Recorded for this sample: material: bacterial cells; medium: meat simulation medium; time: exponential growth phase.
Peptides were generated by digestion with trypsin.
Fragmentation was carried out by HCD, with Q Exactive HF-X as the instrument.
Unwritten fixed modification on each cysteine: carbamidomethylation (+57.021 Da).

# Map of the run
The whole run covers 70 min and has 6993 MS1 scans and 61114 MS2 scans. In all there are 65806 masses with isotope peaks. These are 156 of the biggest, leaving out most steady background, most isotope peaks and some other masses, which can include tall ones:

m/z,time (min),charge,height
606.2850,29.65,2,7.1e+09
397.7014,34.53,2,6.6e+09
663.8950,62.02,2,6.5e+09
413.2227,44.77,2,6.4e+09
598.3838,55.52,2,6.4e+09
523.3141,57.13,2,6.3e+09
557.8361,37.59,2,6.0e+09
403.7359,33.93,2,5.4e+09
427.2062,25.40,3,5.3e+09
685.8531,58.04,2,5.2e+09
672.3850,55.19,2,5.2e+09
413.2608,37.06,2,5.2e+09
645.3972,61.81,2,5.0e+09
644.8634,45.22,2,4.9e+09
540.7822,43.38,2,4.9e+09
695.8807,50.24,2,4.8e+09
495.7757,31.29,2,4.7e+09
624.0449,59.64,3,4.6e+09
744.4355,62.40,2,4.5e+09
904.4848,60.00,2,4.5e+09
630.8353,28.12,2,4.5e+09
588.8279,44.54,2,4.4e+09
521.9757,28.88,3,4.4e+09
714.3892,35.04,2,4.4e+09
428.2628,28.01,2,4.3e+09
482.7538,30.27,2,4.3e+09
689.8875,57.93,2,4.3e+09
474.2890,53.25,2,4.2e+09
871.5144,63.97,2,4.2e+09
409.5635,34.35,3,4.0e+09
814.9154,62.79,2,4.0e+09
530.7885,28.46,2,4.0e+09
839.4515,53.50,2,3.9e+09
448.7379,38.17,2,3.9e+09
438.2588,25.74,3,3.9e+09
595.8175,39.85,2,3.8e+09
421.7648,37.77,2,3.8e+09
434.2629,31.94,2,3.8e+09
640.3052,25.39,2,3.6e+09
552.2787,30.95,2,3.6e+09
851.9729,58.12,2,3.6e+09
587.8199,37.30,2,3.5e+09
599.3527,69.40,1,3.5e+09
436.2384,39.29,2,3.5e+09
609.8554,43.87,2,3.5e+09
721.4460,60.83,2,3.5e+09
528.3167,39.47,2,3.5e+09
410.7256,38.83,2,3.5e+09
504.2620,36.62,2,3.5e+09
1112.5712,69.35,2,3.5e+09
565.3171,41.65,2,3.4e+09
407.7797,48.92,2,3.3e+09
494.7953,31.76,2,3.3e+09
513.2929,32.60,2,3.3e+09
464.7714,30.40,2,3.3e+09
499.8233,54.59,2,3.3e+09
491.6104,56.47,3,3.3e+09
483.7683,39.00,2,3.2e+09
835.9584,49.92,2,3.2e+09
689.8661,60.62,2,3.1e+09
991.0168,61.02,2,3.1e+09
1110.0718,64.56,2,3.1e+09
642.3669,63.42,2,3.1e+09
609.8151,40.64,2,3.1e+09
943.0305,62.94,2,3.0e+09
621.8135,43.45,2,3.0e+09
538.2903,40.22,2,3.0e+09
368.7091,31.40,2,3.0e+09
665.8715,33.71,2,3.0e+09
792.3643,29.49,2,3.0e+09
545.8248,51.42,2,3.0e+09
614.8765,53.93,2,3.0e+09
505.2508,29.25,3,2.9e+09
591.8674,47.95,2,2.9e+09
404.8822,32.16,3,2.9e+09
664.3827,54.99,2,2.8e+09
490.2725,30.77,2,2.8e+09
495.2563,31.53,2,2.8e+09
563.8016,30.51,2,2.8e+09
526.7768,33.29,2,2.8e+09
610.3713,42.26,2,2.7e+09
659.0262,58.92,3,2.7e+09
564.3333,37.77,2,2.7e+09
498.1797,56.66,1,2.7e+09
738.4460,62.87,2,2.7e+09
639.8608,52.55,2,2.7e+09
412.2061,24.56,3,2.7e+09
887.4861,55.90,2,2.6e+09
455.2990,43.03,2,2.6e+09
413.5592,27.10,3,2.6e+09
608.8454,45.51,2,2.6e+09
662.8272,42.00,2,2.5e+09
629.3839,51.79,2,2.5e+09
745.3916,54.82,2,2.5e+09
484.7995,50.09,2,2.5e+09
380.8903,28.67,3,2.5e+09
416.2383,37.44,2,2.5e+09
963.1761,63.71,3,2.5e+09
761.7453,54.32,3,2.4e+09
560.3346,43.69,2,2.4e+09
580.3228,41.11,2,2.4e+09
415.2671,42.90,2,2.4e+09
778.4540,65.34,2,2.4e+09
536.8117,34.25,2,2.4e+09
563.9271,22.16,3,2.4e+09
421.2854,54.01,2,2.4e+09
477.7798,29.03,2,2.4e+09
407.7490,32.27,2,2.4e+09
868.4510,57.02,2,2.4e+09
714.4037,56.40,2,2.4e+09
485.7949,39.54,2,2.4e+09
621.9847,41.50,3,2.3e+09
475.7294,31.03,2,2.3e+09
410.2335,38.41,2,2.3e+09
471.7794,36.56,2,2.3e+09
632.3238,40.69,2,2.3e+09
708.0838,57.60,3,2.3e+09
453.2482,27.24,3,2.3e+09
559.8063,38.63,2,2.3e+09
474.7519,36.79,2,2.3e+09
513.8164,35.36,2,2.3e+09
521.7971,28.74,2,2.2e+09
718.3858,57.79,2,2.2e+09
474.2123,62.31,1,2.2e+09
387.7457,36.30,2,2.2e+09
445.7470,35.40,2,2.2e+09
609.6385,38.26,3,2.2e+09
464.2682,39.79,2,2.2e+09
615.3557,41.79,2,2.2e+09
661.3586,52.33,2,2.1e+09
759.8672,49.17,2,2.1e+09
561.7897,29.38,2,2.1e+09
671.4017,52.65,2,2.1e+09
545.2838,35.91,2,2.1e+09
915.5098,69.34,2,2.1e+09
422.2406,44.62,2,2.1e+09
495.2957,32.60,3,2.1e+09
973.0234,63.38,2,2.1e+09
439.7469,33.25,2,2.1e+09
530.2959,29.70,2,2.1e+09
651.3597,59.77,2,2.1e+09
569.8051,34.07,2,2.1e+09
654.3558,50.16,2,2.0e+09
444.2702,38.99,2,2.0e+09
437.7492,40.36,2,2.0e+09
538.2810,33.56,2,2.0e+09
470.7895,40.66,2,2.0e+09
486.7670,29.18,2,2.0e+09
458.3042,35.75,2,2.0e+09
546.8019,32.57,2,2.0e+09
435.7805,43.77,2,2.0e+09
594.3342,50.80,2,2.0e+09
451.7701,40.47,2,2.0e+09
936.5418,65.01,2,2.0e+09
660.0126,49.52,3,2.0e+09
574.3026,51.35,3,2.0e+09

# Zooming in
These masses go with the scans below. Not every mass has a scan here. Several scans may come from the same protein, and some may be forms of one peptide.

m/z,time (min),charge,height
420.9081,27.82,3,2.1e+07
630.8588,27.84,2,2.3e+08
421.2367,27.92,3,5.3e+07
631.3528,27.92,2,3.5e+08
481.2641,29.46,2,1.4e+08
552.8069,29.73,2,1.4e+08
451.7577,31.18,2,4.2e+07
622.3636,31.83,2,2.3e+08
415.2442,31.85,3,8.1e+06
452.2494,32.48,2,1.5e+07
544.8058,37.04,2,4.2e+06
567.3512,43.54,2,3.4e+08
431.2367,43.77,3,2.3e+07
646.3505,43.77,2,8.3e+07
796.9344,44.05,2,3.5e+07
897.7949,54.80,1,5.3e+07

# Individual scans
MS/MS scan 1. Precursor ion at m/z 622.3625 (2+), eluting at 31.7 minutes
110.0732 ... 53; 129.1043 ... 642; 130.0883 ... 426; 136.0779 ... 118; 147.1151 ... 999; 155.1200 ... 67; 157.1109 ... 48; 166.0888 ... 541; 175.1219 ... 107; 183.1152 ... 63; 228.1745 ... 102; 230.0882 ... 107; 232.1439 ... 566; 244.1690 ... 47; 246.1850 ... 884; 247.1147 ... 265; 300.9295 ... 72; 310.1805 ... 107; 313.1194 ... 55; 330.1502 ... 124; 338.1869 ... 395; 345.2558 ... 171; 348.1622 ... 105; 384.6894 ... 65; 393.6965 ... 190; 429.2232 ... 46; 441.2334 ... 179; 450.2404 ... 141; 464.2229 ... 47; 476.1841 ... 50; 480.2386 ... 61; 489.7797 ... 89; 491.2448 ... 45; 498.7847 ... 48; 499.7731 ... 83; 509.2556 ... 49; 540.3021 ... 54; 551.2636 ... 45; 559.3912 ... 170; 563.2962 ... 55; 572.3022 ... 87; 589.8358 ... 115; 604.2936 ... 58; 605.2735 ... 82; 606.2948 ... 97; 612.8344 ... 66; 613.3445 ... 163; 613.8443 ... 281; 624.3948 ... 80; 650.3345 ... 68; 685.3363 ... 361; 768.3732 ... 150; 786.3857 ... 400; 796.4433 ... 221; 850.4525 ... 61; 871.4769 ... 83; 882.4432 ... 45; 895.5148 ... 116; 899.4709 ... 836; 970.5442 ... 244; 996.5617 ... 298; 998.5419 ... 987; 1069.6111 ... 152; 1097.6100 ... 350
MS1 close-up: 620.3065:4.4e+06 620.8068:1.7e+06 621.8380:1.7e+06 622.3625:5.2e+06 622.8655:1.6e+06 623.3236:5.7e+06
ID: RVANEDTLVVK (firm, 99%)
From: Adhesin domain-containing protein (CKN69_00425, A0A7Z8G5Q1)
Peak assignments:
110.0732 ... 53 = none; 129.1043 ... 642 = y(1)-18; 130.0883 ... 426 = y(1)-17; 136.0779 ... 118 = none; 147.1151 ... 999 = y(1); 155.1200 ... 67 = none; 157.1109 ... 48 = none; 166.0888 ... 541 = none; 175.1219 ... 107 = none; 183.1152 ... 63 = none; 228.1745 ... 102 = y(2)-18; 230.0882 ... 107 = none; 232.1439 ... 566 = none; 244.1690 ... 47 = none; 246.1850 ... 884 = y(2); 247.1147 ... 265 = none; 300.9295 ... 72 = none; 310.1805 ... 107 = none; 313.1194 ... 55 = none; 330.1502 ... 124 = none; 338.1869 ... 395 = none; 345.2558 ... 171 = y(3); 348.1622 ... 105 = none; 384.6894 ... 65 = b(7)-18^2; 393.6965 ... 190 = b(7)^2; 429.2232 ... 46 = none; 441.2334 ... 179 = b(8)-18^2; 450.2404 ... 141 = b(8)^2; 464.2229 ... 47 = none; 476.1841 ... 50 = none; 480.2386 ... 61 = none; 489.7797 ... 89 = none; 491.2448 ... 45 = none; 498.7847 ... 48 = none; 499.7731 ... 83 = b(9)^2; 509.2556 ... 49 = none; 540.3021 ... 54 = b(10)-18^2; 551.2636 ... 45 = none; 559.3912 ... 170 = y(5); 563.2962 ... 55 = none; 572.3022 ... 87 = none; 589.8358 ... 115 = none; 604.2936 ... 58 = none; 605.2735 ... 82 = none; 606.2948 ... 97 = none; 612.8344 ... 66 = none; 613.3445 ... 163 = none; 613.8443 ... 281 = parent-17^2; 624.3948 ... 80 = none; 650.3345 ... 68 = none; 685.3363 ... 361 = b(6); 768.3732 ... 150 = b(7)-18; 786.3857 ... 400 = b(7); 796.4433 ... 221 = none; 850.4525 ... 61 = none; 871.4769 ... 83 = a(8); 882.4432 ... 45 = b(8)-17; 895.5148 ... 116 = none; 899.4709 ... 836 = b(8); 970.5442 ... 244 = y(9)-18; 996.5617 ... 298 = none; 998.5419 ... 987 = b(9); 1069.6111 ... 152 = y(10)-18; 1097.6100 ... 350 = b(10)
Probable second peptide in the scan: VM[+15.9949]TVGDHQLVK, 2+, precursor 621.84. Ions: b(2) 247.1147, b(3) 348.1622, y(5) 624.3948, y(7) 796.4433, y(8) 895.5148, y(9) 996.5617

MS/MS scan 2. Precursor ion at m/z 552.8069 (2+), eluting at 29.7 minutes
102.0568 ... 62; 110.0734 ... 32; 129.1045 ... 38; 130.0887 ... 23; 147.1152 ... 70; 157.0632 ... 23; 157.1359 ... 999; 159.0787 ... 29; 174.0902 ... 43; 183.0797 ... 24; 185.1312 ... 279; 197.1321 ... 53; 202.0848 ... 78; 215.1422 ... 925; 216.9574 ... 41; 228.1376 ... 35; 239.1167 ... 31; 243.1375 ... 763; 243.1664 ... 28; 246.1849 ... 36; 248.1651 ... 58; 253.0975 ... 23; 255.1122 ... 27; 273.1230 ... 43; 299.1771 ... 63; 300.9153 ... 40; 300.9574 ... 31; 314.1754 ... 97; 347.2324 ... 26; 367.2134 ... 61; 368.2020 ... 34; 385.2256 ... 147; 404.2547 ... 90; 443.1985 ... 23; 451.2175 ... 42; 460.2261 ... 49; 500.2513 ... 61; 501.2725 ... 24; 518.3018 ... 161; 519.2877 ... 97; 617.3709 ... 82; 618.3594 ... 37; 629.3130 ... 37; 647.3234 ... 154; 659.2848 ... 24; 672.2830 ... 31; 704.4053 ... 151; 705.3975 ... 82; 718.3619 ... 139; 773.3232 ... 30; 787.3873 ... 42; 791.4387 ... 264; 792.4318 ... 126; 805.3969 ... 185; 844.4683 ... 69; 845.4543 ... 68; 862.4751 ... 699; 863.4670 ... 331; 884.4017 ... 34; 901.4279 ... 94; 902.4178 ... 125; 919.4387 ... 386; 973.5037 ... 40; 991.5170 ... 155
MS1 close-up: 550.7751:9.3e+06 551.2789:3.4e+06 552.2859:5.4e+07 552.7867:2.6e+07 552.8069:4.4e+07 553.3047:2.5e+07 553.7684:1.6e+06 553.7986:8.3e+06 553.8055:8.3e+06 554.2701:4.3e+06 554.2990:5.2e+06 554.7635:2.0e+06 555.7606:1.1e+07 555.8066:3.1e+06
ID: LEASSVNGTVK (firm, 99%)
From: Adhesin domain-containing protein (CKN69_00425, A0A7Z8G5Q1)
Peak assignments:
102.0568 ... 62 = immonium E; 110.0734 ... 32 = none; 129.1045 ... 38 = y(1)-18; 130.0887 ... 23 = y(1)-17; 147.1152 ... 70 = y(1); 157.0632 ... 23 = none; 157.1359 ... 999 = none; 159.0787 ... 29 = int. AS; 174.0902 ... 43 = none; 183.0797 ... 24 = none; 185.1312 ... 279 = none; 197.1321 ... 53 = none; 202.0848 ... 78 = none; 215.1422 ... 925 = a(2); 216.9574 ... 41 = none; 228.1376 ... 35 = none; 239.1167 ... 31 = none; 243.1375 ... 763 = b(2); 243.1664 ... 28 = none; 246.1849 ... 36 = y(2); 248.1651 ... 58 = none; 253.0975 ... 23 = none; 255.1122 ... 27 = int. NGT-18; 273.1230 ... 43 = int. NGT; 299.1771 ... 63 = none; 300.9153 ... 40 = none; 300.9574 ... 31 = none; 314.1754 ... 97 = b(3); 347.2324 ... 26 = y(3); 367.2134 ... 61 = none; 368.2020 ... 34 = none; 385.2256 ... 147 = none; 404.2547 ... 90 = y(4); 443.1985 ... 23 = none; 451.2175 ... 42 = none; 460.2261 ... 49 = none; 500.2513 ... 61 = none; 501.2725 ... 24 = y(5)-17; 518.3018 ... 161 = y(5); 519.2877 ... 97 = none; 617.3709 ... 82 = y(6); 618.3594 ... 37 = none; 629.3130 ... 37 = none; 647.3234 ... 154 = none; 659.2848 ... 24 = none; 672.2830 ... 31 = none; 704.4053 ... 151 = y(7); 705.3975 ... 82 = none; 718.3619 ... 139 = none; 773.3232 ... 30 = none; 787.3873 ... 42 = none; 791.4387 ... 264 = y(8); 792.4318 ... 126 = none; 805.3969 ... 185 = none; 844.4683 ... 69 = y(9)-18; 845.4543 ... 68 = y(9)-17; 862.4751 ... 699 = y(9); 863.4670 ... 331 = none; 884.4017 ... 34 = none; 901.4279 ... 94 = none; 902.4178 ... 125 = none; 919.4387 ... 386 = none; 973.5037 ... 40 = y(10)-18; 991.5170 ... 155 = y(10)
Probable second peptide in the scan: AINSAFDHTK, 2+, precursor 552.29. Ions: b(2) 185.1312, y(2) 248.1651, b(3) 299.1771, y(3) 385.2256, y(4) 500.2513, y(5) 647.3234, y(6) 718.3619, y(7) 805.3969, y(8) 919.4387

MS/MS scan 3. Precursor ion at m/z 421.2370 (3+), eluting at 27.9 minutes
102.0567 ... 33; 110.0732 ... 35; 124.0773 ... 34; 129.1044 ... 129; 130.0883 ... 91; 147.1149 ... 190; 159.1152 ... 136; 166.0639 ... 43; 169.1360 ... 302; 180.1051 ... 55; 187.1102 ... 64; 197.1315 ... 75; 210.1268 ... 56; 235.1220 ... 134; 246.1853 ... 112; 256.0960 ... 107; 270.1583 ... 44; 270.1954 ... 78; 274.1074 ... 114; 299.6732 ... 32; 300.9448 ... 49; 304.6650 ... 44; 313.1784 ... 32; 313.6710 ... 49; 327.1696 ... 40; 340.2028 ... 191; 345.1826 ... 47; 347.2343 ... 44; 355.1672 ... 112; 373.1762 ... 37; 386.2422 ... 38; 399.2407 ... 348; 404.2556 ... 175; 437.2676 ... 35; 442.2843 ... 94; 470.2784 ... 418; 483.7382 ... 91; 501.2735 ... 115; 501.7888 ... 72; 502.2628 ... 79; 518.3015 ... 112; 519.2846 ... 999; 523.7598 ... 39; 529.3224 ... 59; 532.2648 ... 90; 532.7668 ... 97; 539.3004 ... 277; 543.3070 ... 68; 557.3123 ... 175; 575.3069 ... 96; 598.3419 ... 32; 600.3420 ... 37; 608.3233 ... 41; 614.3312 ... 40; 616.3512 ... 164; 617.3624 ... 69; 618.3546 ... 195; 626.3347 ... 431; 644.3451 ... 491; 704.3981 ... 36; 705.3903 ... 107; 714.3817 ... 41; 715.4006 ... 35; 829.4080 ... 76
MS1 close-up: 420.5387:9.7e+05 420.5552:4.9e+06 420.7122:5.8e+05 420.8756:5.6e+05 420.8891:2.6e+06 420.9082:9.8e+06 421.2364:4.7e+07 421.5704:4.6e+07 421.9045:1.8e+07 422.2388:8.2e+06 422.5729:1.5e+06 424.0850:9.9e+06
Compared with scan 2, this peptide measures about 157.09 Da heavier. Shared peaks include that scan's y(1), y(2), y(3) and y(4).
ID: RLEASSVN[+0.9840]GTVK (firm, 99%)
From: Adhesin domain-containing protein (CKN69_00425, A0A7Z8G5Q1)
Peak assignments:
102.0567 ... 33 = immonium E; 110.0732 ... 35 = none; 124.0773 ... 34 = none; 129.1044 ... 129 = y(1)-18; 130.0883 ... 91 = y(1)-17; 147.1149 ... 190 = y(1); 159.1152 ... 136 = int. SV-28; 166.0639 ... 43 = none; 169.1360 ... 302 = none; 180.1051 ... 55 = none; 187.1102 ... 64 = int. SV; 197.1315 ... 75 = none; 210.1268 ... 56 = none; 235.1220 ... 134 = none; 246.1853 ... 112 = y(2); 256.0960 ... 107 = int. N[+0.9840]GT-18; 270.1583 ... 44 = none; 270.1954 ... 78 = b(2); 274.1074 ... 114 = int. N[+0.9840]GT; 299.6732 ... 32 = none; 300.9448 ... 49 = none; 304.6650 ... 44 = none; 313.1784 ... 32 = none; 313.6710 ... 49 = b(6)-18^2; 327.1696 ... 40 = none; 340.2028 ... 191 = none; 345.1826 ... 47 = int. ASSV; 347.2343 ... 44 = y(3); 355.1672 ... 112 = none; 373.1762 ... 37 = int. VN[+0.9840]GT; 386.2422 ... 38 = y(4)-18; 399.2407 ... 348 = b(3); 404.2556 ... 175 = y(4); 437.2676 ... 35 = none; 442.2843 ... 94 = a(4); 470.2784 ... 418 = b(4); 483.7382 ... 91 = none; 501.2735 ... 115 = y(5)-18; 501.7888 ... 72 = none; 502.2628 ... 79 = y(5)-17; 518.3015 ... 112 = none; 519.2846 ... 999 = y(5); 523.7598 ... 39 = none; 529.3224 ... 59 = none; 532.2648 ... 90 = none; 532.7668 ... 97 = none; 539.3004 ... 277 = b(5)-18; 543.3070 ... 68 = none; 557.3123 ... 175 = b(5); 575.3069 ... 96 = none; 598.3419 ... 32 = none; 600.3420 ... 37 = y(6)-18; 608.3233 ... 41 = none; 614.3312 ... 40 = none; 616.3512 ... 164 = a(6); 617.3624 ... 69 = none; 618.3546 ... 195 = y(6); 626.3347 ... 431 = b(6)-18; 644.3451 ... 491 = b(6); 704.3981 ... 36 = none; 705.3903 ... 107 = y(7); 714.3817 ... 41 = none; 715.4006 ... 35 = none; 829.4080 ... 76 = none

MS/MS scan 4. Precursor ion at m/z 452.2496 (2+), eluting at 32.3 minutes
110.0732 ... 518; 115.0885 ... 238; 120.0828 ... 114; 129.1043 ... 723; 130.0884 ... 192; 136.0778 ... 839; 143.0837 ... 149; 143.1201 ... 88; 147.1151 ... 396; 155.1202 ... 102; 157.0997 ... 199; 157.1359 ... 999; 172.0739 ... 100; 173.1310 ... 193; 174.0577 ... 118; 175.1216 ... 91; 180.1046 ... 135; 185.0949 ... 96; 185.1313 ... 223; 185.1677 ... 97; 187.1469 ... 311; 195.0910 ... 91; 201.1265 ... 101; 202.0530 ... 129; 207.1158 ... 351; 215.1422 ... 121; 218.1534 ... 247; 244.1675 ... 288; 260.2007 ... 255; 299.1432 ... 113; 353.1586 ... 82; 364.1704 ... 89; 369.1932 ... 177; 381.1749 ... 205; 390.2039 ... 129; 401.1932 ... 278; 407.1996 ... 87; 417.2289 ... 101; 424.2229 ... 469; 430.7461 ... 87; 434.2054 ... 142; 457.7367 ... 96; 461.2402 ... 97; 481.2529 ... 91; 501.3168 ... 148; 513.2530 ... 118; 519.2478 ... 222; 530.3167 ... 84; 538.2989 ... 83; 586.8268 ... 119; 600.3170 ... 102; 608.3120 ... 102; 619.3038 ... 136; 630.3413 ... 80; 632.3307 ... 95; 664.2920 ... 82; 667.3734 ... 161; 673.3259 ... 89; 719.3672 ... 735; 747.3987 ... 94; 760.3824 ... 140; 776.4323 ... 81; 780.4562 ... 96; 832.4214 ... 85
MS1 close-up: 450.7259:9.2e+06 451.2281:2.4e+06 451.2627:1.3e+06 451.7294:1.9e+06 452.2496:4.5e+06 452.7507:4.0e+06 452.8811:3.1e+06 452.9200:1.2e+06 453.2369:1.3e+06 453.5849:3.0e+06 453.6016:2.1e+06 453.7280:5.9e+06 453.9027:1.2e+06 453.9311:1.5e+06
ID: AISIEGN[+0.9840]AK (firm, 98%)
From: Adhesin domain-containing protein (CKN69_00425, A0A7Z8G5Q1)
Peak assignments:
110.0732 ... 518 = none; 115.0885 ... 238 = none; 120.0828 ... 114 = none; 129.1043 ... 723 = y(1)-18; 130.0884 ... 192 = y(1)-17; 136.0778 ... 839 = none; 143.0837 ... 149 = none; 143.1201 ... 88 = none; 147.1151 ... 396 = y(1); 155.1202 ... 102 = none; 157.0997 ... 199 = none; 157.1359 ... 999 = a(2); 172.0739 ... 100 = none; 173.1310 ... 193 = none; 174.0577 ... 118 = none; 175.1216 ... 91 = none; 180.1046 ... 135 = none; 185.0949 ... 96 = none; 185.1313 ... 223 = b(2); 185.1677 ... 97 = none; 187.1469 ... 311 = none; 195.0910 ... 91 = none; 201.1265 ... 101 = y(2)-17; 202.0530 ... 129 = none; 207.1158 ... 351 = none; 215.1422 ... 121 = none; 218.1534 ... 247 = y(2); 244.1675 ... 288 = a(3); 260.2007 ... 255 = none; 299.1432 ... 113 = none; 353.1586 ... 82 = none; 364.1704 ... 89 = none; 369.1932 ... 177 = none; 381.1749 ... 205 = none; 390.2039 ... 129 = y(4); 401.1932 ... 278 = none; 407.1996 ... 87 = none; 417.2289 ... 101 = none; 424.2229 ... 469 = none; 430.7461 ... 87 = none; 434.2054 ... 142 = none; 457.7367 ... 96 = none; 461.2402 ... 97 = none; 481.2529 ... 91 = none; 501.3168 ... 148 = none; 513.2530 ... 118 = none; 519.2478 ... 222 = y(5); 530.3167 ... 84 = none; 538.2989 ... 83 = none; 586.8268 ... 119 = none; 600.3170 ... 102 = none; 608.3120 ... 102 = none; 619.3038 ... 136 = none; 630.3413 ... 80 = none; 632.3307 ... 95 = y(6); 664.2920 ... 82 = none; 667.3734 ... 161 = none; 673.3259 ... 89 = none; 719.3672 ... 735 = y(7); 747.3987 ... 94 = none; 760.3824 ... 140 = none; 776.4323 ... 81 = none; 780.4562 ... 96 = none; 832.4214 ... 85 = none

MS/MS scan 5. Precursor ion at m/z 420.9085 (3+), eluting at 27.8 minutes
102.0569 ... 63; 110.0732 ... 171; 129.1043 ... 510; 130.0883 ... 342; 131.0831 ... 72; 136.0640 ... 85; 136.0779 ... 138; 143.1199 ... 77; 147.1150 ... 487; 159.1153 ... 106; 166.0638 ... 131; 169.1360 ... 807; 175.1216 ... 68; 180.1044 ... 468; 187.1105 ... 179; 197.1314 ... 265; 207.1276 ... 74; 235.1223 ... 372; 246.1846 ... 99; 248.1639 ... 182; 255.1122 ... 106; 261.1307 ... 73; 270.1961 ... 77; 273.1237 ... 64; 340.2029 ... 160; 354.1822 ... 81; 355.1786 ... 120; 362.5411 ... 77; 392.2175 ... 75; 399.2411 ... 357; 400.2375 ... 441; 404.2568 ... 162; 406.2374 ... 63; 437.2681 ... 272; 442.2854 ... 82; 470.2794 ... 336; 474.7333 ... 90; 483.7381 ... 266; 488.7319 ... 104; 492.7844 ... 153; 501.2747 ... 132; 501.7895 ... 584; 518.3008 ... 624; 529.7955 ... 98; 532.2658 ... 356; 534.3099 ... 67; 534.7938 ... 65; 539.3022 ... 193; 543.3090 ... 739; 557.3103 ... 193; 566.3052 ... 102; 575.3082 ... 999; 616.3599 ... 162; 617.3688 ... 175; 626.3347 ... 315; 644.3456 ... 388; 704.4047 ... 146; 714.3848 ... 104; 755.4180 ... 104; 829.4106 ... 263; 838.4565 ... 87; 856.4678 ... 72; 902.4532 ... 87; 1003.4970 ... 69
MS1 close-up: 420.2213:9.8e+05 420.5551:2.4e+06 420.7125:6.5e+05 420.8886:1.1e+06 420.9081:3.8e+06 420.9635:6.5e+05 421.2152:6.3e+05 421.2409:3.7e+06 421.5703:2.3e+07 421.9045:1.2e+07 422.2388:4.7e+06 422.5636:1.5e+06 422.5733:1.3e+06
Relative to scan 3, the neutral mass is about 0.99 Da lighter. Recurring here: scan 3's b(2), b(3), b(4), b(5), b(6), y(1), y(2) and y(4). Shifted by that mass: that scan's y(5) to 518.3008, y(6) to 617.3688, y(7) to 704.4047.
ID: RLEASSVNGTVK (firm, 99%)
From: Adhesin domain-containing protein (CKN69_00425, A0A7Z8G5Q1)
Peak assignments:
102.0569 ... 63 = immonium E; 110.0732 ... 171 = none; 129.1043 ... 510 = y(1)-18; 130.0883 ... 342 = y(1)-17; 131.0831 ... 72 = none; 136.0640 ... 85 = none; 136.0779 ... 138 = none; 143.1199 ... 77 = none; 147.1150 ... 487 = y(1); 159.1153 ... 106 = none; 166.0638 ... 131 = none; 169.1360 ... 807 = none; 175.1216 ... 68 = none; 180.1044 ... 468 = none; 187.1105 ... 179 = none; 197.1314 ... 265 = none; 207.1276 ... 74 = none; 235.1223 ... 372 = none; 246.1846 ... 99 = y(2); 248.1639 ... 182 = none; 255.1122 ... 106 = int. NGT-18; 261.1307 ... 73 = none; 270.1961 ... 77 = b(2); 273.1237 ... 64 = int. NGT; 340.2029 ... 160 = none; 354.1822 ... 81 = none; 355.1786 ... 120 = none; 362.5411 ... 77 = none; 392.2175 ... 75 = none; 399.2411 ... 357 = b(3); 400.2375 ... 441 = none; 404.2568 ... 162 = y(4); 406.2374 ... 63 = none; 437.2681 ... 272 = none; 442.2854 ... 82 = a(4); 470.2794 ... 336 = b(4); 474.7333 ... 90 = none; 483.7381 ... 266 = none; 488.7319 ... 104 = none; 492.7844 ... 153 = none; 501.2747 ... 132 = y(5)-17; 501.7895 ... 584 = none; 518.3008 ... 624 = y(5); 529.7955 ... 98 = none; 532.2658 ... 356 = none; 534.3099 ... 67 = none; 534.7938 ... 65 = none; 539.3022 ... 193 = b(5)-18; 543.3090 ... 739 = none; 557.3103 ... 193 = b(5); 566.3052 ... 102 = none; 575.3082 ... 999 = none; 616.3599 ... 162 = none; 617.3688 ... 175 = y(6); 626.3347 ... 315 = b(6)-18; 644.3456 ... 388 = b(6); 704.4047 ... 146 = y(7); 714.3848 ... 104 = none; 755.4180 ... 104 = none; 829.4106 ... 263 = none; 838.4565 ... 87 = none; 856.4678 ... 72 = none; 902.4532 ... 87 = none; 1003.4970 ... 69 = none

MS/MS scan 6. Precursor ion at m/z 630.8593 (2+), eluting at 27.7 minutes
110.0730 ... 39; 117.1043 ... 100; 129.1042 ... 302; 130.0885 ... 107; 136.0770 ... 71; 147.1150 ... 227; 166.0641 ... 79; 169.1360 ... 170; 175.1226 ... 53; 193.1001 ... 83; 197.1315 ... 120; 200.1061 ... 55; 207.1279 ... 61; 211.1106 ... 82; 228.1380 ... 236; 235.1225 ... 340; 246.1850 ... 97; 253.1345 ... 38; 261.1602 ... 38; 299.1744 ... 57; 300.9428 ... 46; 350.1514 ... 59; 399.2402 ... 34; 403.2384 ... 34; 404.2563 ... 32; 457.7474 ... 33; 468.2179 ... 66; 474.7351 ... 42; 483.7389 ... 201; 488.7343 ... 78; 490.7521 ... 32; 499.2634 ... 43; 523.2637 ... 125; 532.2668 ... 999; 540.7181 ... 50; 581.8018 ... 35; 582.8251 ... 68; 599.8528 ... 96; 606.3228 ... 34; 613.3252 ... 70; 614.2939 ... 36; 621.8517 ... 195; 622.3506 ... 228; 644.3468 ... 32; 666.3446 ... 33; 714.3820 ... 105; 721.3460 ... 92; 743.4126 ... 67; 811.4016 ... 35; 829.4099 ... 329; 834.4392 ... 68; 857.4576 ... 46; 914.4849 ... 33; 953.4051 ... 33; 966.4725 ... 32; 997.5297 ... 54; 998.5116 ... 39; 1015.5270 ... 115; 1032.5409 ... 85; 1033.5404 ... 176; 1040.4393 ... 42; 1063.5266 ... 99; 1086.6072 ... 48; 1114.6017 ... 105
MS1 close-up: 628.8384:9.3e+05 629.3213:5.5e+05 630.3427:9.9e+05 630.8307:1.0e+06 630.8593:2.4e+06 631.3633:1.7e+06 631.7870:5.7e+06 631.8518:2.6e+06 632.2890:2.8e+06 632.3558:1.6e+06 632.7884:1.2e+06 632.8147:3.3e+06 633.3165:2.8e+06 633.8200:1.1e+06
The same neutral mass as scan 5, in a different charge state and at about the same time. The peaks in common include that scan's b(3), b(6), y(1), y(2) and y(4).
ID: RLEASSVNGTVK (firm, 99%)
From: Adhesin domain-containing protein (CKN69_00425, A0A7Z8G5Q1)
Peak assignments:
110.0730 ... 39 = none; 117.1043 ... 100 = none; 129.1042 ... 302 = y(1)-18; 130.0885 ... 107 = y(1)-17; 136.0770 ... 71 = none; 147.1150 ... 227 = y(1); 166.0641 ... 79 = none; 169.1360 ... 170 = none; 175.1226 ... 53 = none; 193.1001 ... 83 = none; 197.1315 ... 120 = none; 200.1061 ... 55 = none; 207.1279 ... 61 = none; 211.1106 ... 82 = none; 228.1380 ... 236 = none; 235.1225 ... 340 = none; 246.1850 ... 97 = y(2); 253.1345 ... 38 = none; 261.1602 ... 38 = none; 299.1744 ... 57 = none; 300.9428 ... 46 = none; 350.1514 ... 59 = none; 399.2402 ... 34 = b(3); 403.2384 ... 34 = none; 404.2563 ... 32 = y(4); 457.7474 ... 33 = b(9)^2; 468.2179 ... 66 = none; 474.7351 ... 42 = none; 483.7389 ... 201 = none; 488.7343 ... 78 = none; 490.7521 ... 32 = none; 499.2634 ... 43 = b(10)-18^2; 523.2637 ... 125 = none; 532.2668 ... 999 = none; 540.7181 ... 50 = none; 581.8018 ... 35 = none; 582.8251 ... 68 = none; 599.8528 ... 96 = none; 606.3228 ... 34 = none; 613.3252 ... 70 = none; 614.2939 ... 36 = none; 621.8517 ... 195 = parent-18^2; 622.3506 ... 228 = parent-17^2; 644.3468 ... 32 = b(6); 666.3446 ... 33 = none; 714.3820 ... 105 = none; 721.3460 ... 92 = none; 743.4126 ... 67 = b(7); 811.4016 ... 35 = none; 829.4099 ... 329 = none; 834.4392 ... 68 = none; 857.4576 ... 46 = b(8); 914.4849 ... 33 = b(9); 953.4051 ... 33 = none; 966.4725 ... 32 = none; 997.5297 ... 54 = b(10)-18; 998.5116 ... 39 = b(10)-17; 1015.5270 ... 115 = b(10); 1032.5409 ... 85 = none; 1033.5404 ... 176 = none; 1040.4393 ... 42 = none; 1063.5266 ... 99 = none; 1086.6072 ... 48 = y(11)-18; 1114.6017 ... 105 = b(11)

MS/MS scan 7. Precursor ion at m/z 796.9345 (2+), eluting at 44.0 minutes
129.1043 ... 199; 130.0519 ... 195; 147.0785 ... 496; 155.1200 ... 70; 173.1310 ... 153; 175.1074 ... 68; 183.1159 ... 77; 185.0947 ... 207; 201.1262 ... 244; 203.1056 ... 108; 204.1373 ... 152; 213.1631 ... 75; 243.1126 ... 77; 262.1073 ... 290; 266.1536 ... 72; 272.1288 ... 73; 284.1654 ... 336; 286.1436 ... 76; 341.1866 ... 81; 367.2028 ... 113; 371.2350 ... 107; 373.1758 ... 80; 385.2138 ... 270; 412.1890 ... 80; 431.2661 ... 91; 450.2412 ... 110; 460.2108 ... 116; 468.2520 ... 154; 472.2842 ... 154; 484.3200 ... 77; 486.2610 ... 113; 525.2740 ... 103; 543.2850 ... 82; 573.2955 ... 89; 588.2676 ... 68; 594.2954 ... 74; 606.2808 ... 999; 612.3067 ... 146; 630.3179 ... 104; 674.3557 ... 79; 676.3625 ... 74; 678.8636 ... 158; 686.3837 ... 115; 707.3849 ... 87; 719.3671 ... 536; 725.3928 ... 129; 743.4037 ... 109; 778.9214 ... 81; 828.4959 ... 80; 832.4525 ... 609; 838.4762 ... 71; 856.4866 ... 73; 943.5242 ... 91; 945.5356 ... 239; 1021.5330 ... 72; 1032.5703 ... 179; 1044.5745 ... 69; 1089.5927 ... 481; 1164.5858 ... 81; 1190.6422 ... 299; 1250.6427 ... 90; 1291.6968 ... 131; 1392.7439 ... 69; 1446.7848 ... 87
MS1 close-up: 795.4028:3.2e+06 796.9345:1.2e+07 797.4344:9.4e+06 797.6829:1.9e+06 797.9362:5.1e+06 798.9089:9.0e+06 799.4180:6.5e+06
ID: LSTTTGSILIKDTDQ (firm, 99%)
From: Adhesin domain-containing protein (CKN69_00425, A0A7Z8G5Q1)
Peak assignments:
129.1043 ... 199 = none; 130.0519 ... 195 = y(1)-17; 147.0785 ... 496 = y(1); 155.1200 ... 70 = none; 173.1310 ... 153 = a(2); 175.1074 ... 68 = none; 183.1159 ... 77 = b(2)-18; 185.0947 ... 207 = int. TT-18; 201.1262 ... 244 = b(2); 203.1056 ... 108 = int. TT; 204.1373 ... 152 = none; 213.1631 ... 75 = none; 243.1126 ... 77 = none; 262.1073 ... 290 = y(2); 266.1536 ... 72 = none; 272.1288 ... 73 = none; 284.1654 ... 336 = b(3)-18; 286.1436 ... 76 = none; 341.1866 ... 81 = none; 367.2028 ... 113 = none; 371.2350 ... 107 = int. GSIL; 373.1758 ... 80 = none; 385.2138 ... 270 = b(4)-18; 412.1890 ... 80 = none; 431.2661 ... 91 = none; 450.2412 ... 110 = none; 460.2108 ... 116 = int. KDTD; 468.2520 ... 154 = none; 472.2842 ... 154 = none; 484.3200 ... 77 = none; 486.2610 ... 113 = b(5)-18; 525.2740 ... 103 = none; 543.2850 ... 82 = b(6)-18; 573.2955 ... 89 = none; 588.2676 ... 68 = y(5)-18; 594.2954 ... 74 = none; 606.2808 ... 999 = y(5); 612.3067 ... 146 = none; 630.3179 ... 104 = b(7)-18; 674.3557 ... 79 = none; 676.3625 ... 74 = none; 678.8636 ... 158 = none; 686.3837 ... 115 = none; 707.3849 ... 87 = none; 719.3671 ... 536 = y(6); 725.3928 ... 129 = none; 743.4037 ... 109 = b(8)-18; 778.9214 ... 81 = none; 828.4959 ... 80 = none; 832.4525 ... 609 = y(7); 838.4762 ... 71 = none; 856.4866 ... 73 = b(9)-18; 943.5242 ... 91 = none; 945.5356 ... 239 = y(8); 1021.5330 ... 72 = none; 1032.5703 ... 179 = y(9); 1044.5745 ... 69 = none; 1089.5927 ... 481 = y(10); 1164.5858 ... 81 = none; 1190.6422 ... 299 = y(11); 1250.6427 ... 90 = none; 1291.6968 ... 131 = y(12); 1392.7439 ... 69 = y(13); 1446.7848 ... 87 = b(14)

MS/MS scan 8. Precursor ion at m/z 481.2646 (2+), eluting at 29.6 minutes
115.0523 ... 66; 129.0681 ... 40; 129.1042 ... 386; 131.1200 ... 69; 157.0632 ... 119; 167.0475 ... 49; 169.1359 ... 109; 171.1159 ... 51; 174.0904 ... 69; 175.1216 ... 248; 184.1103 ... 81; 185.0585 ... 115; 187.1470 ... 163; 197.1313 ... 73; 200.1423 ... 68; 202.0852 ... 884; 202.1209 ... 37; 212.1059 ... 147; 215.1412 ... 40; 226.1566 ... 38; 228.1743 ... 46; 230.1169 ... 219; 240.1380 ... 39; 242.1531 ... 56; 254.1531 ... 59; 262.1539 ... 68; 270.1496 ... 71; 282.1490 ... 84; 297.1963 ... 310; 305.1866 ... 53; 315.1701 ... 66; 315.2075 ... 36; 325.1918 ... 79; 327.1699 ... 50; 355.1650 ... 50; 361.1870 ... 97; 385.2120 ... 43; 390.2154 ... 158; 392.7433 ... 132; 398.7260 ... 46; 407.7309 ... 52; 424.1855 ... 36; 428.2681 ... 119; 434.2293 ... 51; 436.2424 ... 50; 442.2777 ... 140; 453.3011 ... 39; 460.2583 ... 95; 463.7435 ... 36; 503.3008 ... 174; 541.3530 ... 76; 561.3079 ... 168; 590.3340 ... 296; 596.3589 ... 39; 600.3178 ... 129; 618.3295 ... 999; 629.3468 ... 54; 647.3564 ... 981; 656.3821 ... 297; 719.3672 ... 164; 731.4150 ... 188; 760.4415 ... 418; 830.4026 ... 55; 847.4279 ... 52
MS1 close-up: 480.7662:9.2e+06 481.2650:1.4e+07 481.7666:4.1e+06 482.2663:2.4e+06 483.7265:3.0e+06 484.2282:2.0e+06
ID: SNLGSIQSR (firm, 99%)
From: Adhesin domain-containing protein (CKN69_00425, A0A7Z8G5Q1)
Peak assignments:
115.0523 ... 66 = none; 129.0681 ... 40 = none; 129.1042 ... 386 = none; 131.1200 ... 69 = none; 157.0632 ... 119 = none; 167.0475 ... 49 = none; 169.1359 ... 109 = none; 171.1159 ... 51 = none; 174.0904 ... 69 = a(2); 175.1216 ... 248 = y(1); 184.1103 ... 81 = none; 185.0585 ... 115 = b(2)-17; 187.1470 ... 163 = none; 197.1313 ... 73 = none; 200.1423 ... 68 = none; 202.0852 ... 884 = b(2); 202.1209 ... 37 = none; 212.1059 ... 147 = none; 215.1412 ... 40 = none; 226.1566 ... 38 = none; 228.1743 ... 46 = none; 230.1169 ... 219 = none; 240.1380 ... 39 = none; 242.1531 ... 56 = none; 254.1531 ... 59 = none; 262.1539 ... 68 = y(2); 270.1496 ... 71 = none; 282.1490 ... 84 = none; 297.1963 ... 310 = none; 305.1866 ... 53 = none; 315.1701 ... 66 = b(3); 315.2075 ... 36 = none; 325.1918 ... 79 = none; 327.1699 ... 50 = none; 355.1650 ... 50 = b(4)-17; 361.1870 ... 97 = none; 385.2120 ... 43 = none; 390.2154 ... 158 = y(3); 392.7433 ... 132 = none; 398.7260 ... 46 = none; 407.7309 ... 52 = none; 424.1855 ... 36 = none; 428.2681 ... 119 = none; 434.2293 ... 51 = none; 436.2424 ... 50 = none; 442.2777 ... 140 = none; 453.3011 ... 39 = none; 460.2583 ... 95 = none; 463.7435 ... 36 = none; 503.3008 ... 174 = y(4); 541.3530 ... 76 = none; 561.3079 ... 168 = none; 590.3340 ... 296 = y(5); 596.3589 ... 39 = none; 600.3178 ... 129 = none; 618.3295 ... 999 = none; 629.3468 ... 54 = y(6)-18; 647.3564 ... 981 = y(6); 656.3821 ... 297 = none; 719.3672 ... 164 = none; 731.4150 ... 188 = none; 760.4415 ... 418 = y(7); 830.4026 ... 55 = none; 847.4279 ... 52 = none

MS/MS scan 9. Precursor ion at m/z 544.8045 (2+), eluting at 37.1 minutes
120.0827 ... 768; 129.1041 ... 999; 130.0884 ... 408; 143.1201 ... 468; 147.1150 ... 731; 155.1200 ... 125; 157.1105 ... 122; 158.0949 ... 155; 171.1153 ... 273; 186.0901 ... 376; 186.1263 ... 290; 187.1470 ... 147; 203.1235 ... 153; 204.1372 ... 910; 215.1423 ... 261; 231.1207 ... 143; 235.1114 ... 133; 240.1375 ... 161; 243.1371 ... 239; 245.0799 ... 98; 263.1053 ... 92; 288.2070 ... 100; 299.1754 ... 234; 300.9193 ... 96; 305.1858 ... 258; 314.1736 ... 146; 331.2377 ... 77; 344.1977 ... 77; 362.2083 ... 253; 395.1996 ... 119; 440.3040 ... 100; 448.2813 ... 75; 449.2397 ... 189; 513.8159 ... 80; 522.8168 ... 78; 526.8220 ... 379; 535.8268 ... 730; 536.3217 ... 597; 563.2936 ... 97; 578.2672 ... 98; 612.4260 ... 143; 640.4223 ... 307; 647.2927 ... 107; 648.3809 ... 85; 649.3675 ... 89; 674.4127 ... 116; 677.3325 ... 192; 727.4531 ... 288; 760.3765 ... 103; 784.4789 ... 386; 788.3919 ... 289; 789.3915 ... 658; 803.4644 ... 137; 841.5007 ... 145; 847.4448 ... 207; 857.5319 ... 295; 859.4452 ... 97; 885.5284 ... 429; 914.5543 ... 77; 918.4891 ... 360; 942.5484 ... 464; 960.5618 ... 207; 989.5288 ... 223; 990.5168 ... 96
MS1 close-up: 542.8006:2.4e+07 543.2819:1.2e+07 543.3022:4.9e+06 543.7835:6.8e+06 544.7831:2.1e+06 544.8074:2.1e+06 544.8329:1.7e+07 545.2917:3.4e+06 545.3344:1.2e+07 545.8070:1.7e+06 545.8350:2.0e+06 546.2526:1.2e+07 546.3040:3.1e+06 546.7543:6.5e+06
ID: VAN[+0.9840]EDTLVVK (firm, 99%)
From: Adhesin domain-containing protein (CKN69_00425, A0A7Z8G5Q1)
Peak assignments:
120.0827 ... 768 = none; 129.1041 ... 999 = y(1)-18; 130.0884 ... 408 = y(1)-17; 143.1201 ... 468 = a(2); 147.1150 ... 731 = y(1); 155.1200 ... 125 = none; 157.1105 ... 122 = none; 158.0949 ... 155 = none; 171.1153 ... 273 = b(2); 186.0901 ... 376 = none; 186.1263 ... 290 = none; 187.1470 ... 147 = none; 203.1235 ... 153 = none; 204.1372 ... 910 = none; 215.1423 ... 261 = none; 231.1207 ... 143 = none; 235.1114 ... 133 = none; 240.1375 ... 161 = none; 243.1371 ... 239 = none; 245.0799 ... 98 = none; 263.1053 ... 92 = none; 288.2070 ... 100 = none; 299.1754 ... 234 = none; 300.9193 ... 96 = none; 305.1858 ... 258 = none; 314.1736 ... 146 = none; 331.2377 ... 77 = none; 344.1977 ... 77 = none; 362.2083 ... 253 = none; 395.1996 ... 119 = none; 440.3040 ... 100 = none; 448.2813 ... 75 = none; 449.2397 ... 189 = none; 513.8159 ... 80 = none; 522.8168 ... 78 = none; 526.8220 ... 379 = none; 535.8268 ... 730 = none; 536.3217 ... 597 = none; 563.2936 ... 97 = none; 578.2672 ... 98 = none; 612.4260 ... 143 = none; 640.4223 ... 307 = none; 647.2927 ... 107 = none; 648.3809 ... 85 = none; 649.3675 ... 89 = none; 674.4127 ... 116 = y(6); 677.3325 ... 192 = none; 727.4531 ... 288 = none; 760.3765 ... 103 = none; 784.4789 ... 386 = none; 788.3919 ... 289 = none; 789.3915 ... 658 = none; 803.4644 ... 137 = y(7); 841.5007 ... 145 = none; 847.4448 ... 207 = none; 857.5319 ... 295 = none; 859.4452 ... 97 = none; 885.5284 ... 429 = none; 914.5543 ... 77 = none; 918.4891 ... 360 = y(8); 942.5484 ... 464 = none; 960.5618 ... 207 = none; 989.5288 ... 223 = y(9); 990.5168 ... 96 = none

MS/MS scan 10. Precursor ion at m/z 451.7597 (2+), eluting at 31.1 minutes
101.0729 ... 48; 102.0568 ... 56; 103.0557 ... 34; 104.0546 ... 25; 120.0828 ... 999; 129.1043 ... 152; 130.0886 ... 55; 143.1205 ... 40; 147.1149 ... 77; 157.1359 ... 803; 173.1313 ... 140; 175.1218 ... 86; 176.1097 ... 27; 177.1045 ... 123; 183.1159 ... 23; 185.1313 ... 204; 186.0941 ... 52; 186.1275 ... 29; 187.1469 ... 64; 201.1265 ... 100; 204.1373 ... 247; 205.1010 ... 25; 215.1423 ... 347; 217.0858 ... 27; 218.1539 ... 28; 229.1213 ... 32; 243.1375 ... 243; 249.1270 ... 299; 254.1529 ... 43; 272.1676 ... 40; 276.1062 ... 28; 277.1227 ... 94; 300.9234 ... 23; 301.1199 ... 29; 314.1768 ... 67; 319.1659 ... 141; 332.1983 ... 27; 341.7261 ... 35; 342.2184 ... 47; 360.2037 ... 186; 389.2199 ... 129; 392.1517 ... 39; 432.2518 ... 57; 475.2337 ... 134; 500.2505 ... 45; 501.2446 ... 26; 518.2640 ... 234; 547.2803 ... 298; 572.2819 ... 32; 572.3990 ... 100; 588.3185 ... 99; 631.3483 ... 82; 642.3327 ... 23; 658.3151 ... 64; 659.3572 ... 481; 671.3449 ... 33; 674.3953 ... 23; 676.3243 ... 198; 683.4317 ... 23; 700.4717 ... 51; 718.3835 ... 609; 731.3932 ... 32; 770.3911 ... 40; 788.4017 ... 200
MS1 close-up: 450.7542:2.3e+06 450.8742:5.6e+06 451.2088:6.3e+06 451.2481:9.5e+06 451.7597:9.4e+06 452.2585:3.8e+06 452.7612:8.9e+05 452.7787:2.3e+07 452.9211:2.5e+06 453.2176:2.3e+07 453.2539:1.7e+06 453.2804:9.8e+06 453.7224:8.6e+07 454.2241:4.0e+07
Relative to scan 4, this peptide measures about 0.98 Da lighter. The peaks in common include that scan's b(2), y(1) and y(2). Shifted by that mass: scan 4's y(4) to 389.2199, y(5) to 518.2640, y(6) to 631.3483, y(7) to 718.3835.
ID: AISIEGNAK (firm, 99%)
From: Adhesin domain-containing protein (CKN69_00425, A0A7Z8G5Q1)
Peak assignments:
101.0729 ... 48 = none; 102.0568 ... 56 = immonium E; 103.0557 ... 34 = none; 104.0546 ... 25 = none; 120.0828 ... 999 = none; 129.1043 ... 152 = y(1)-18; 130.0886 ... 55 = y(1)-17; 143.1205 ... 40 = none; 147.1149 ... 77 = y(1); 157.1359 ... 803 = a(2); 173.1313 ... 140 = none; 175.1218 ... 86 = none; 176.1097 ... 27 = none; 177.1045 ... 123 = none; 183.1159 ... 23 = none; 185.1313 ... 204 = b(2); 186.0941 ... 52 = none; 186.1275 ... 29 = none; 187.1469 ... 64 = none; 201.1265 ... 100 = y(2)-17; 204.1373 ... 247 = none; 205.1010 ... 25 = none; 215.1423 ... 347 = none; 217.0858 ... 27 = none; 218.1539 ... 28 = y(2); 229.1213 ... 32 = none; 243.1375 ... 243 = none; 249.1270 ... 299 = none; 254.1529 ... 43 = b(3)-18; 272.1676 ... 40 = b(3); 276.1062 ... 28 = none; 277.1227 ... 94 = none; 300.9234 ... 23 = none; 301.1199 ... 29 = int. EGN; 314.1768 ... 67 = none; 319.1659 ... 141 = none; 332.1983 ... 27 = y(3); 341.7261 ... 35 = none; 342.2184 ... 47 = none; 360.2037 ... 186 = none; 389.2199 ... 129 = y(4); 392.1517 ... 39 = none; 432.2518 ... 57 = none; 475.2337 ... 134 = none; 500.2505 ... 45 = y(5)-18; 501.2446 ... 26 = none; 518.2640 ... 234 = y(5); 547.2803 ... 298 = none; 572.2819 ... 32 = none; 572.3990 ... 100 = none; 588.3185 ... 99 = none; 631.3483 ... 82 = y(6); 642.3327 ... 23 = none; 658.3151 ... 64 = none; 659.3572 ... 481 = none; 671.3449 ... 33 = none; 674.3953 ... 23 = none; 676.3243 ... 198 = none; 683.4317 ... 23 = none; 700.4717 ... 51 = none; 718.3835 ... 609 = y(7); 731.3932 ... 32 = none; 770.3911 ... 40 = none; 788.4017 ... 200 = none

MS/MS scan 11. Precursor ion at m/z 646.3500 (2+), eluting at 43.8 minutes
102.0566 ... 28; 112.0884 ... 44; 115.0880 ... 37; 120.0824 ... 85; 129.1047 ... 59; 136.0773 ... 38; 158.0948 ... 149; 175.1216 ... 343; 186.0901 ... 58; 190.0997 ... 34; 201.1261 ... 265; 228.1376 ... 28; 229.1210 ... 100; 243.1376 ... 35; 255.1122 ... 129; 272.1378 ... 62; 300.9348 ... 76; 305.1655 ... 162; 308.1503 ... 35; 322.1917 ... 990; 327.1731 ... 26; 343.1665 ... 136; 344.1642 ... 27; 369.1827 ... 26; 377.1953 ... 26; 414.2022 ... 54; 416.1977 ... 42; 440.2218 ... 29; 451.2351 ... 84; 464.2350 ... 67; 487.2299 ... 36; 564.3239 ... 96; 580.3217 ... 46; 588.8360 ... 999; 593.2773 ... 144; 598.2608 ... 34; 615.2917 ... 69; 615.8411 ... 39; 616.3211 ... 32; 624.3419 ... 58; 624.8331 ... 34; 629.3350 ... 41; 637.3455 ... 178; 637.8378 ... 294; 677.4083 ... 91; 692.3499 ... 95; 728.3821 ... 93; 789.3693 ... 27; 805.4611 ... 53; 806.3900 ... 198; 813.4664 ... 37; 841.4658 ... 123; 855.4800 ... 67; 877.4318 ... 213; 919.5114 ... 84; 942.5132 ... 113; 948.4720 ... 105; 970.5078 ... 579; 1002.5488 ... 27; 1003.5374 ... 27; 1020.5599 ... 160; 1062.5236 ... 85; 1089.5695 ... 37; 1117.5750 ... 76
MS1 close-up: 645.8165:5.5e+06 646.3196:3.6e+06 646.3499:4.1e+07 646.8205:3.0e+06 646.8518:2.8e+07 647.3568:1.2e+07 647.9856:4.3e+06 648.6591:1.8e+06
ID: DRTNQLLEFR (firm, 99%)
From: Adhesin domain-containing protein (CKN69_00425, A0A7Z8G5Q1)
Peak assignments:
102.0566 ... 28 = immonium E; 112.0884 ... 44 = immonium R-17; 115.0880 ... 37 = none; 120.0824 ... 85 = immonium F; 129.1047 ... 59 = none; 136.0773 ... 38 = none; 158.0948 ... 149 = y(1)-17; 175.1216 ... 343 = y(1); 186.0901 ... 58 = none; 190.0997 ... 34 = none; 201.1261 ... 265 = none; 228.1376 ... 28 = none; 229.1210 ... 100 = none; 243.1376 ... 35 = int. LE; 255.1122 ... 129 = b(2)-17; 272.1378 ... 62 = b(2); 300.9348 ... 76 = none; 305.1655 ... 162 = y(2)-17; 308.1503 ... 35 = b(5)^2; 322.1917 ... 990 = y(2); 327.1731 ... 26 = none; 343.1665 ... 136 = none; 344.1642 ... 27 = none; 369.1827 ... 26 = none; 377.1953 ... 26 = none; 414.2022 ... 54 = none; 416.1977 ... 42 = none; 440.2218 ... 29 = none; 451.2351 ... 84 = y(3); 464.2350 ... 67 = none; 487.2299 ... 36 = b(4); 564.3239 ... 96 = y(4); 580.3217 ... 46 = y(9)-17^2; 588.8360 ... 999 = y(9)^2; 593.2773 ... 144 = none; 598.2608 ... 34 = b(5)-17; 615.2917 ... 69 = b(5); 615.8411 ... 39 = none; 616.3211 ... 32 = none; 624.3419 ... 58 = none; 624.8331 ... 34 = none; 629.3350 ... 41 = none; 637.3455 ... 178 = parent-18^2; 637.8378 ... 294 = parent-17^2; 677.4083 ... 91 = y(5); 692.3499 ... 95 = none; 728.3821 ... 93 = b(6); 789.3693 ... 27 = none; 805.4611 ... 53 = y(6); 806.3900 ... 198 = none; 813.4664 ... 37 = a(7); 841.4658 ... 123 = b(7); 855.4800 ... 67 = none; 877.4318 ... 213 = none; 919.5114 ... 84 = y(7); 942.5132 ... 113 = a(8); 948.4720 ... 105 = none; 970.5078 ... 579 = b(8); 1002.5488 ... 27 = y(8)-18; 1003.5374 ... 27 = y(8)-17; 1020.5599 ... 160 = y(8); 1062.5236 ... 85 = none; 1089.5695 ... 37 = none; 1117.5750 ... 76 = b(9)

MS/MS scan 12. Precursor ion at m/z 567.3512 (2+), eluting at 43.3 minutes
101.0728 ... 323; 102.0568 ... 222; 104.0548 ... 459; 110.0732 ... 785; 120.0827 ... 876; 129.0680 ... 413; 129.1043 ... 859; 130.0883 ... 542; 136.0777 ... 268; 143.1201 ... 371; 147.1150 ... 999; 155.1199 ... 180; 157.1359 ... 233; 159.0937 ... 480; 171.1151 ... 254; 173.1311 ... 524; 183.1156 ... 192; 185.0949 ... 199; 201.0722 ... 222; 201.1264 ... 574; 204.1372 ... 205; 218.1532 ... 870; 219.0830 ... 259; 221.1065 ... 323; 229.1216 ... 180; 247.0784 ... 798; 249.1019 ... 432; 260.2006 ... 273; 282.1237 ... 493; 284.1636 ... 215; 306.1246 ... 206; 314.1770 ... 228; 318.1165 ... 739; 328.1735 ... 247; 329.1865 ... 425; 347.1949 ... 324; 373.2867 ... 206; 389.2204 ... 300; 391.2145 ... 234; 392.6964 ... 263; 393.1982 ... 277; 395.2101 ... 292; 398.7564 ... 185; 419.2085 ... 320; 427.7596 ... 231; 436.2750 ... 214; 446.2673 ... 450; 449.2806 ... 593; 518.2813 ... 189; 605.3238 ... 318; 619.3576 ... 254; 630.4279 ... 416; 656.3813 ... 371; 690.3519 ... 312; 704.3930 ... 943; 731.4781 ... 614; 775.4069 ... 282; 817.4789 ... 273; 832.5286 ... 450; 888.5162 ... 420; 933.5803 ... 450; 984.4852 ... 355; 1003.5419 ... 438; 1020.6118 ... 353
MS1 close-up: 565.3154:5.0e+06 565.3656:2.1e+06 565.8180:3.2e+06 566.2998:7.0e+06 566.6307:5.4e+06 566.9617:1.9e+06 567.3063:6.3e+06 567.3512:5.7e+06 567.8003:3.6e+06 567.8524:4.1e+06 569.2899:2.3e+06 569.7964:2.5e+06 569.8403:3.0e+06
Relative to scan 7, this peptide measures about 459.17 Da lighter. The peaks in common include that scan's b(2). Moved by the same mass: scan 7's y(5) to 147.1150 (y(1) here), y(6) to 260.2006 (y(2) here), y(7) to 373.2867 (y(3) here), y(10) to 630.4279 (y(6) here), y(11) to 731.4781 (y(7) here).
ID: LSTTTGSILIK (firm, 99%)
From: Adhesin domain-containing protein (CKN69_00425, A0A7Z8G5Q1)
Peak assignments:
101.0728 ... 323 = none; 102.0568 ... 222 = none; 104.0548 ... 459 = none; 110.0732 ... 785 = none; 120.0827 ... 876 = none; 129.0680 ... 413 = none; 129.1043 ... 859 = y(1)-18; 130.0883 ... 542 = y(1)-17; 136.0777 ... 268 = none; 143.1201 ... 371 = none; 147.1150 ... 999 = y(1); 155.1199 ... 180 = none; 157.1359 ... 233 = none; 159.0937 ... 480 = none; 171.1151 ... 254 = none; 173.1311 ... 524 = a(2); 183.1156 ... 192 = b(2)-18; 185.0949 ... 199 = none; 201.0722 ... 222 = none; 201.1264 ... 574 = b(2); 204.1372 ... 205 = none; 218.1532 ... 870 = none; 219.0830 ... 259 = none; 221.1065 ... 323 = none; 229.1216 ... 180 = none; 247.0784 ... 798 = none; 249.1019 ... 432 = none; 260.2006 ... 273 = y(2); 282.1237 ... 493 = none; 284.1636 ... 215 = b(3)-18; 306.1246 ... 206 = none; 314.1770 ... 228 = none; 318.1165 ... 739 = none; 328.1735 ... 247 = none; 329.1865 ... 425 = none; 347.1949 ... 324 = none; 373.2867 ... 206 = y(3); 389.2204 ... 300 = none; 391.2145 ... 234 = none; 392.6964 ... 263 = none; 393.1982 ... 277 = none; 395.2101 ... 292 = none; 398.7564 ... 185 = none; 419.2085 ... 320 = none; 427.7596 ... 231 = none; 436.2750 ... 214 = none; 446.2673 ... 450 = none; 449.2806 ... 593 = none; 518.2813 ... 189 = none; 605.3238 ... 318 = none; 619.3576 ... 254 = none; 630.4279 ... 416 = y(6); 656.3813 ... 371 = none; 690.3519 ... 312 = none; 704.3930 ... 943 = none; 731.4781 ... 614 = y(7); 775.4069 ... 282 = none; 817.4789 ... 273 = none; 832.5286 ... 450 = y(8); 888.5162 ... 420 = none; 933.5803 ... 450 = y(9); 984.4852 ... 355 = none; 1003.5419 ... 438 = none; 1020.6118 ... 353 = y(10)

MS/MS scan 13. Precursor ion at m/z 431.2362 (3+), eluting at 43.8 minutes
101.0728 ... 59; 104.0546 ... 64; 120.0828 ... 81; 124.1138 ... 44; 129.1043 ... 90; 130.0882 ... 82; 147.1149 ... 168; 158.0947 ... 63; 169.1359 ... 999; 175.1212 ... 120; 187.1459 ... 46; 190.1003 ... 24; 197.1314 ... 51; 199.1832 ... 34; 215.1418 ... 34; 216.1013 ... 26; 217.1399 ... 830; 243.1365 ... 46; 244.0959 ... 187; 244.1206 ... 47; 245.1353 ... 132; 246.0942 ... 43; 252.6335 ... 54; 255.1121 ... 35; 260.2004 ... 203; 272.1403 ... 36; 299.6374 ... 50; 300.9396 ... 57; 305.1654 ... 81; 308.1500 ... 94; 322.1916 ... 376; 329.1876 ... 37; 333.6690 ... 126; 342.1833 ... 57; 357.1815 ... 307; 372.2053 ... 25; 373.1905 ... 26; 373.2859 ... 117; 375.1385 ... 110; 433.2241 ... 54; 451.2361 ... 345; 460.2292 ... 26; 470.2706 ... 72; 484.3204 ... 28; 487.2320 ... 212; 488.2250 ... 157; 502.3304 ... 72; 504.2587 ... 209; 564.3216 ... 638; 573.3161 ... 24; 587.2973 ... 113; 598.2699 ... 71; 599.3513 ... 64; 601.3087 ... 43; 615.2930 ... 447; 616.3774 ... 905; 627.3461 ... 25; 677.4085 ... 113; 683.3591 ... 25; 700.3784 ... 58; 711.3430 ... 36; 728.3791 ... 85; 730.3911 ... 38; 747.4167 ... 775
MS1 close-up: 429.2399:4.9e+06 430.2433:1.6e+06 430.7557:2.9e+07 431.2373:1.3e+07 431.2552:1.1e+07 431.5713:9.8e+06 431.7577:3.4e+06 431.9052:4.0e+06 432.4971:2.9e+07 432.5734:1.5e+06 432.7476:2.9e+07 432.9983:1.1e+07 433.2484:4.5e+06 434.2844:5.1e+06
The same neutral mass as scan 11, in a different charge state and at about the same time. The peaks in common include scan 11's b(5), b(5)^2, b(6), y(1), y(2), y(3), y(4) and y(5).
ID: DRTNQLLEFR (firm, 99%)
From: Adhesin domain-containing protein (CKN69_00425, A0A7Z8G5Q1)
Peak assignments:
101.0728 ... 59 = immonium Q; 104.0546 ... 64 = none; 120.0828 ... 81 = immonium F; 124.1138 ... 44 = none; 129.1043 ... 90 = none; 130.0882 ... 82 = none; 147.1149 ... 168 = none; 158.0947 ... 63 = y(1)-17; 169.1359 ... 999 = none; 175.1212 ... 120 = y(1); 187.1459 ... 46 = none; 190.1003 ... 24 = none; 197.1314 ... 51 = none; 199.1832 ... 34 = none; 215.1418 ... 34 = none; 216.1013 ... 26 = none; 217.1399 ... 830 = none; 243.1365 ... 46 = none; 244.0959 ... 187 = none; 244.1206 ... 47 = b(4)^2; 245.1353 ... 132 = none; 246.0942 ... 43 = none; 252.6335 ... 54 = none; 255.1121 ... 35 = b(2)-17; 260.2004 ... 203 = none; 272.1403 ... 36 = b(2); 299.6374 ... 50 = b(5)-17^2; 300.9396 ... 57 = none; 305.1654 ... 81 = y(2)-17; 308.1500 ... 94 = b(5)^2; 322.1916 ... 376 = y(2); 329.1876 ... 37 = none; 333.6690 ... 126 = none; 342.1833 ... 57 = none; 357.1815 ... 307 = none; 372.2053 ... 25 = int. RTN; 373.1905 ... 26 = b(3); 373.2859 ... 117 = none; 375.1385 ... 110 = none; 433.2241 ... 54 = y(3)-18; 451.2361 ... 345 = y(3); 460.2292 ... 26 = none; 470.2706 ... 72 = none; 484.3204 ... 28 = none; 487.2320 ... 212 = b(4); 488.2250 ... 157 = none; 502.3304 ... 72 = none; 504.2587 ... 209 = none; 564.3216 ... 638 = y(4); 573.3161 ... 24 = none; 587.2973 ... 113 = a(5); 598.2699 ... 71 = b(5)-17; 599.3513 ... 64 = none; 601.3087 ... 43 = none; 615.2930 ... 447 = b(5); 616.3774 ... 905 = none; 627.3461 ... 25 = none; 677.4085 ... 113 = y(5); 683.3591 ... 25 = none; 700.3784 ... 58 = a(6); 711.3430 ... 36 = none; 728.3791 ... 85 = b(6); 730.3911 ... 38 = none; 747.4167 ... 775 = none

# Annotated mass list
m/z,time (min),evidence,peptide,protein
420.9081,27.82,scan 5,RLEASSVNGTVK,Adhesin domain-containing protein (A0A7Z8G5Q1)
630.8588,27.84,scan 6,RLEASSVNGTVK,Adhesin domain-containing protein (A0A7Z8G5Q1)
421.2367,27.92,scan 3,RLEASSVN[+0.9840]GTVK,Adhesin domain-containing protein (A0A7Z8G5Q1)
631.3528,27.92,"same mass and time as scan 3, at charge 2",RLEASSVN[+0.9840]GTVK,Adhesin domain-containing protein (A0A7Z8G5Q1)
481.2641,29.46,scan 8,SNLGSIQSR,Adhesin domain-containing protein (A0A7Z8G5Q1)
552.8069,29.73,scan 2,LEASSVNGTVK,Adhesin domain-containing protein (A0A7Z8G5Q1)
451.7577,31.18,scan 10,AISIEGNAK,Adhesin domain-containing protein (A0A7Z8G5Q1)
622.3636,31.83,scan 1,RVANEDTLVVK,Adhesin domain-containing protein (A0A7Z8G5Q1)
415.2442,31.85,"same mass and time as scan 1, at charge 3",RVANEDTLVVK,Adhesin domain-containing protein (A0A7Z8G5Q1)
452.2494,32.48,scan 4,AISIEGN[+0.9840]AK,Adhesin domain-containing protein (A0A7Z8G5Q1)
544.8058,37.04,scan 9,VAN[+0.9840]EDTLVVK,Adhesin domain-containing protein (A0A7Z8G5Q1)
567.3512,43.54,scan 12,LSTTTGSILIK,Adhesin domain-containing protein (A0A7Z8G5Q1)
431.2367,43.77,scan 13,DRTNQLLEFR,Adhesin domain-containing protein (A0A7Z8G5Q1)
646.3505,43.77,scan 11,DRTNQLLEFR,Adhesin domain-containing protein (A0A7Z8G5Q1)
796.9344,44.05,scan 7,LSTTTGSILIKDTDQ,Adhesin domain-containing protein (A0A7Z8G5Q1)
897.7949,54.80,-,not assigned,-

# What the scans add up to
- Scans 1, 2, 3, 4, 5, 6, 7, 8, 9, 10, 11, 12 and 13: 9 peptides of Adhesin domain-containing protein (CKN69_00425, A0A7Z8G5Q1). These scans cover residues 442-453, 459-476 and 488-523 of its 523 residues.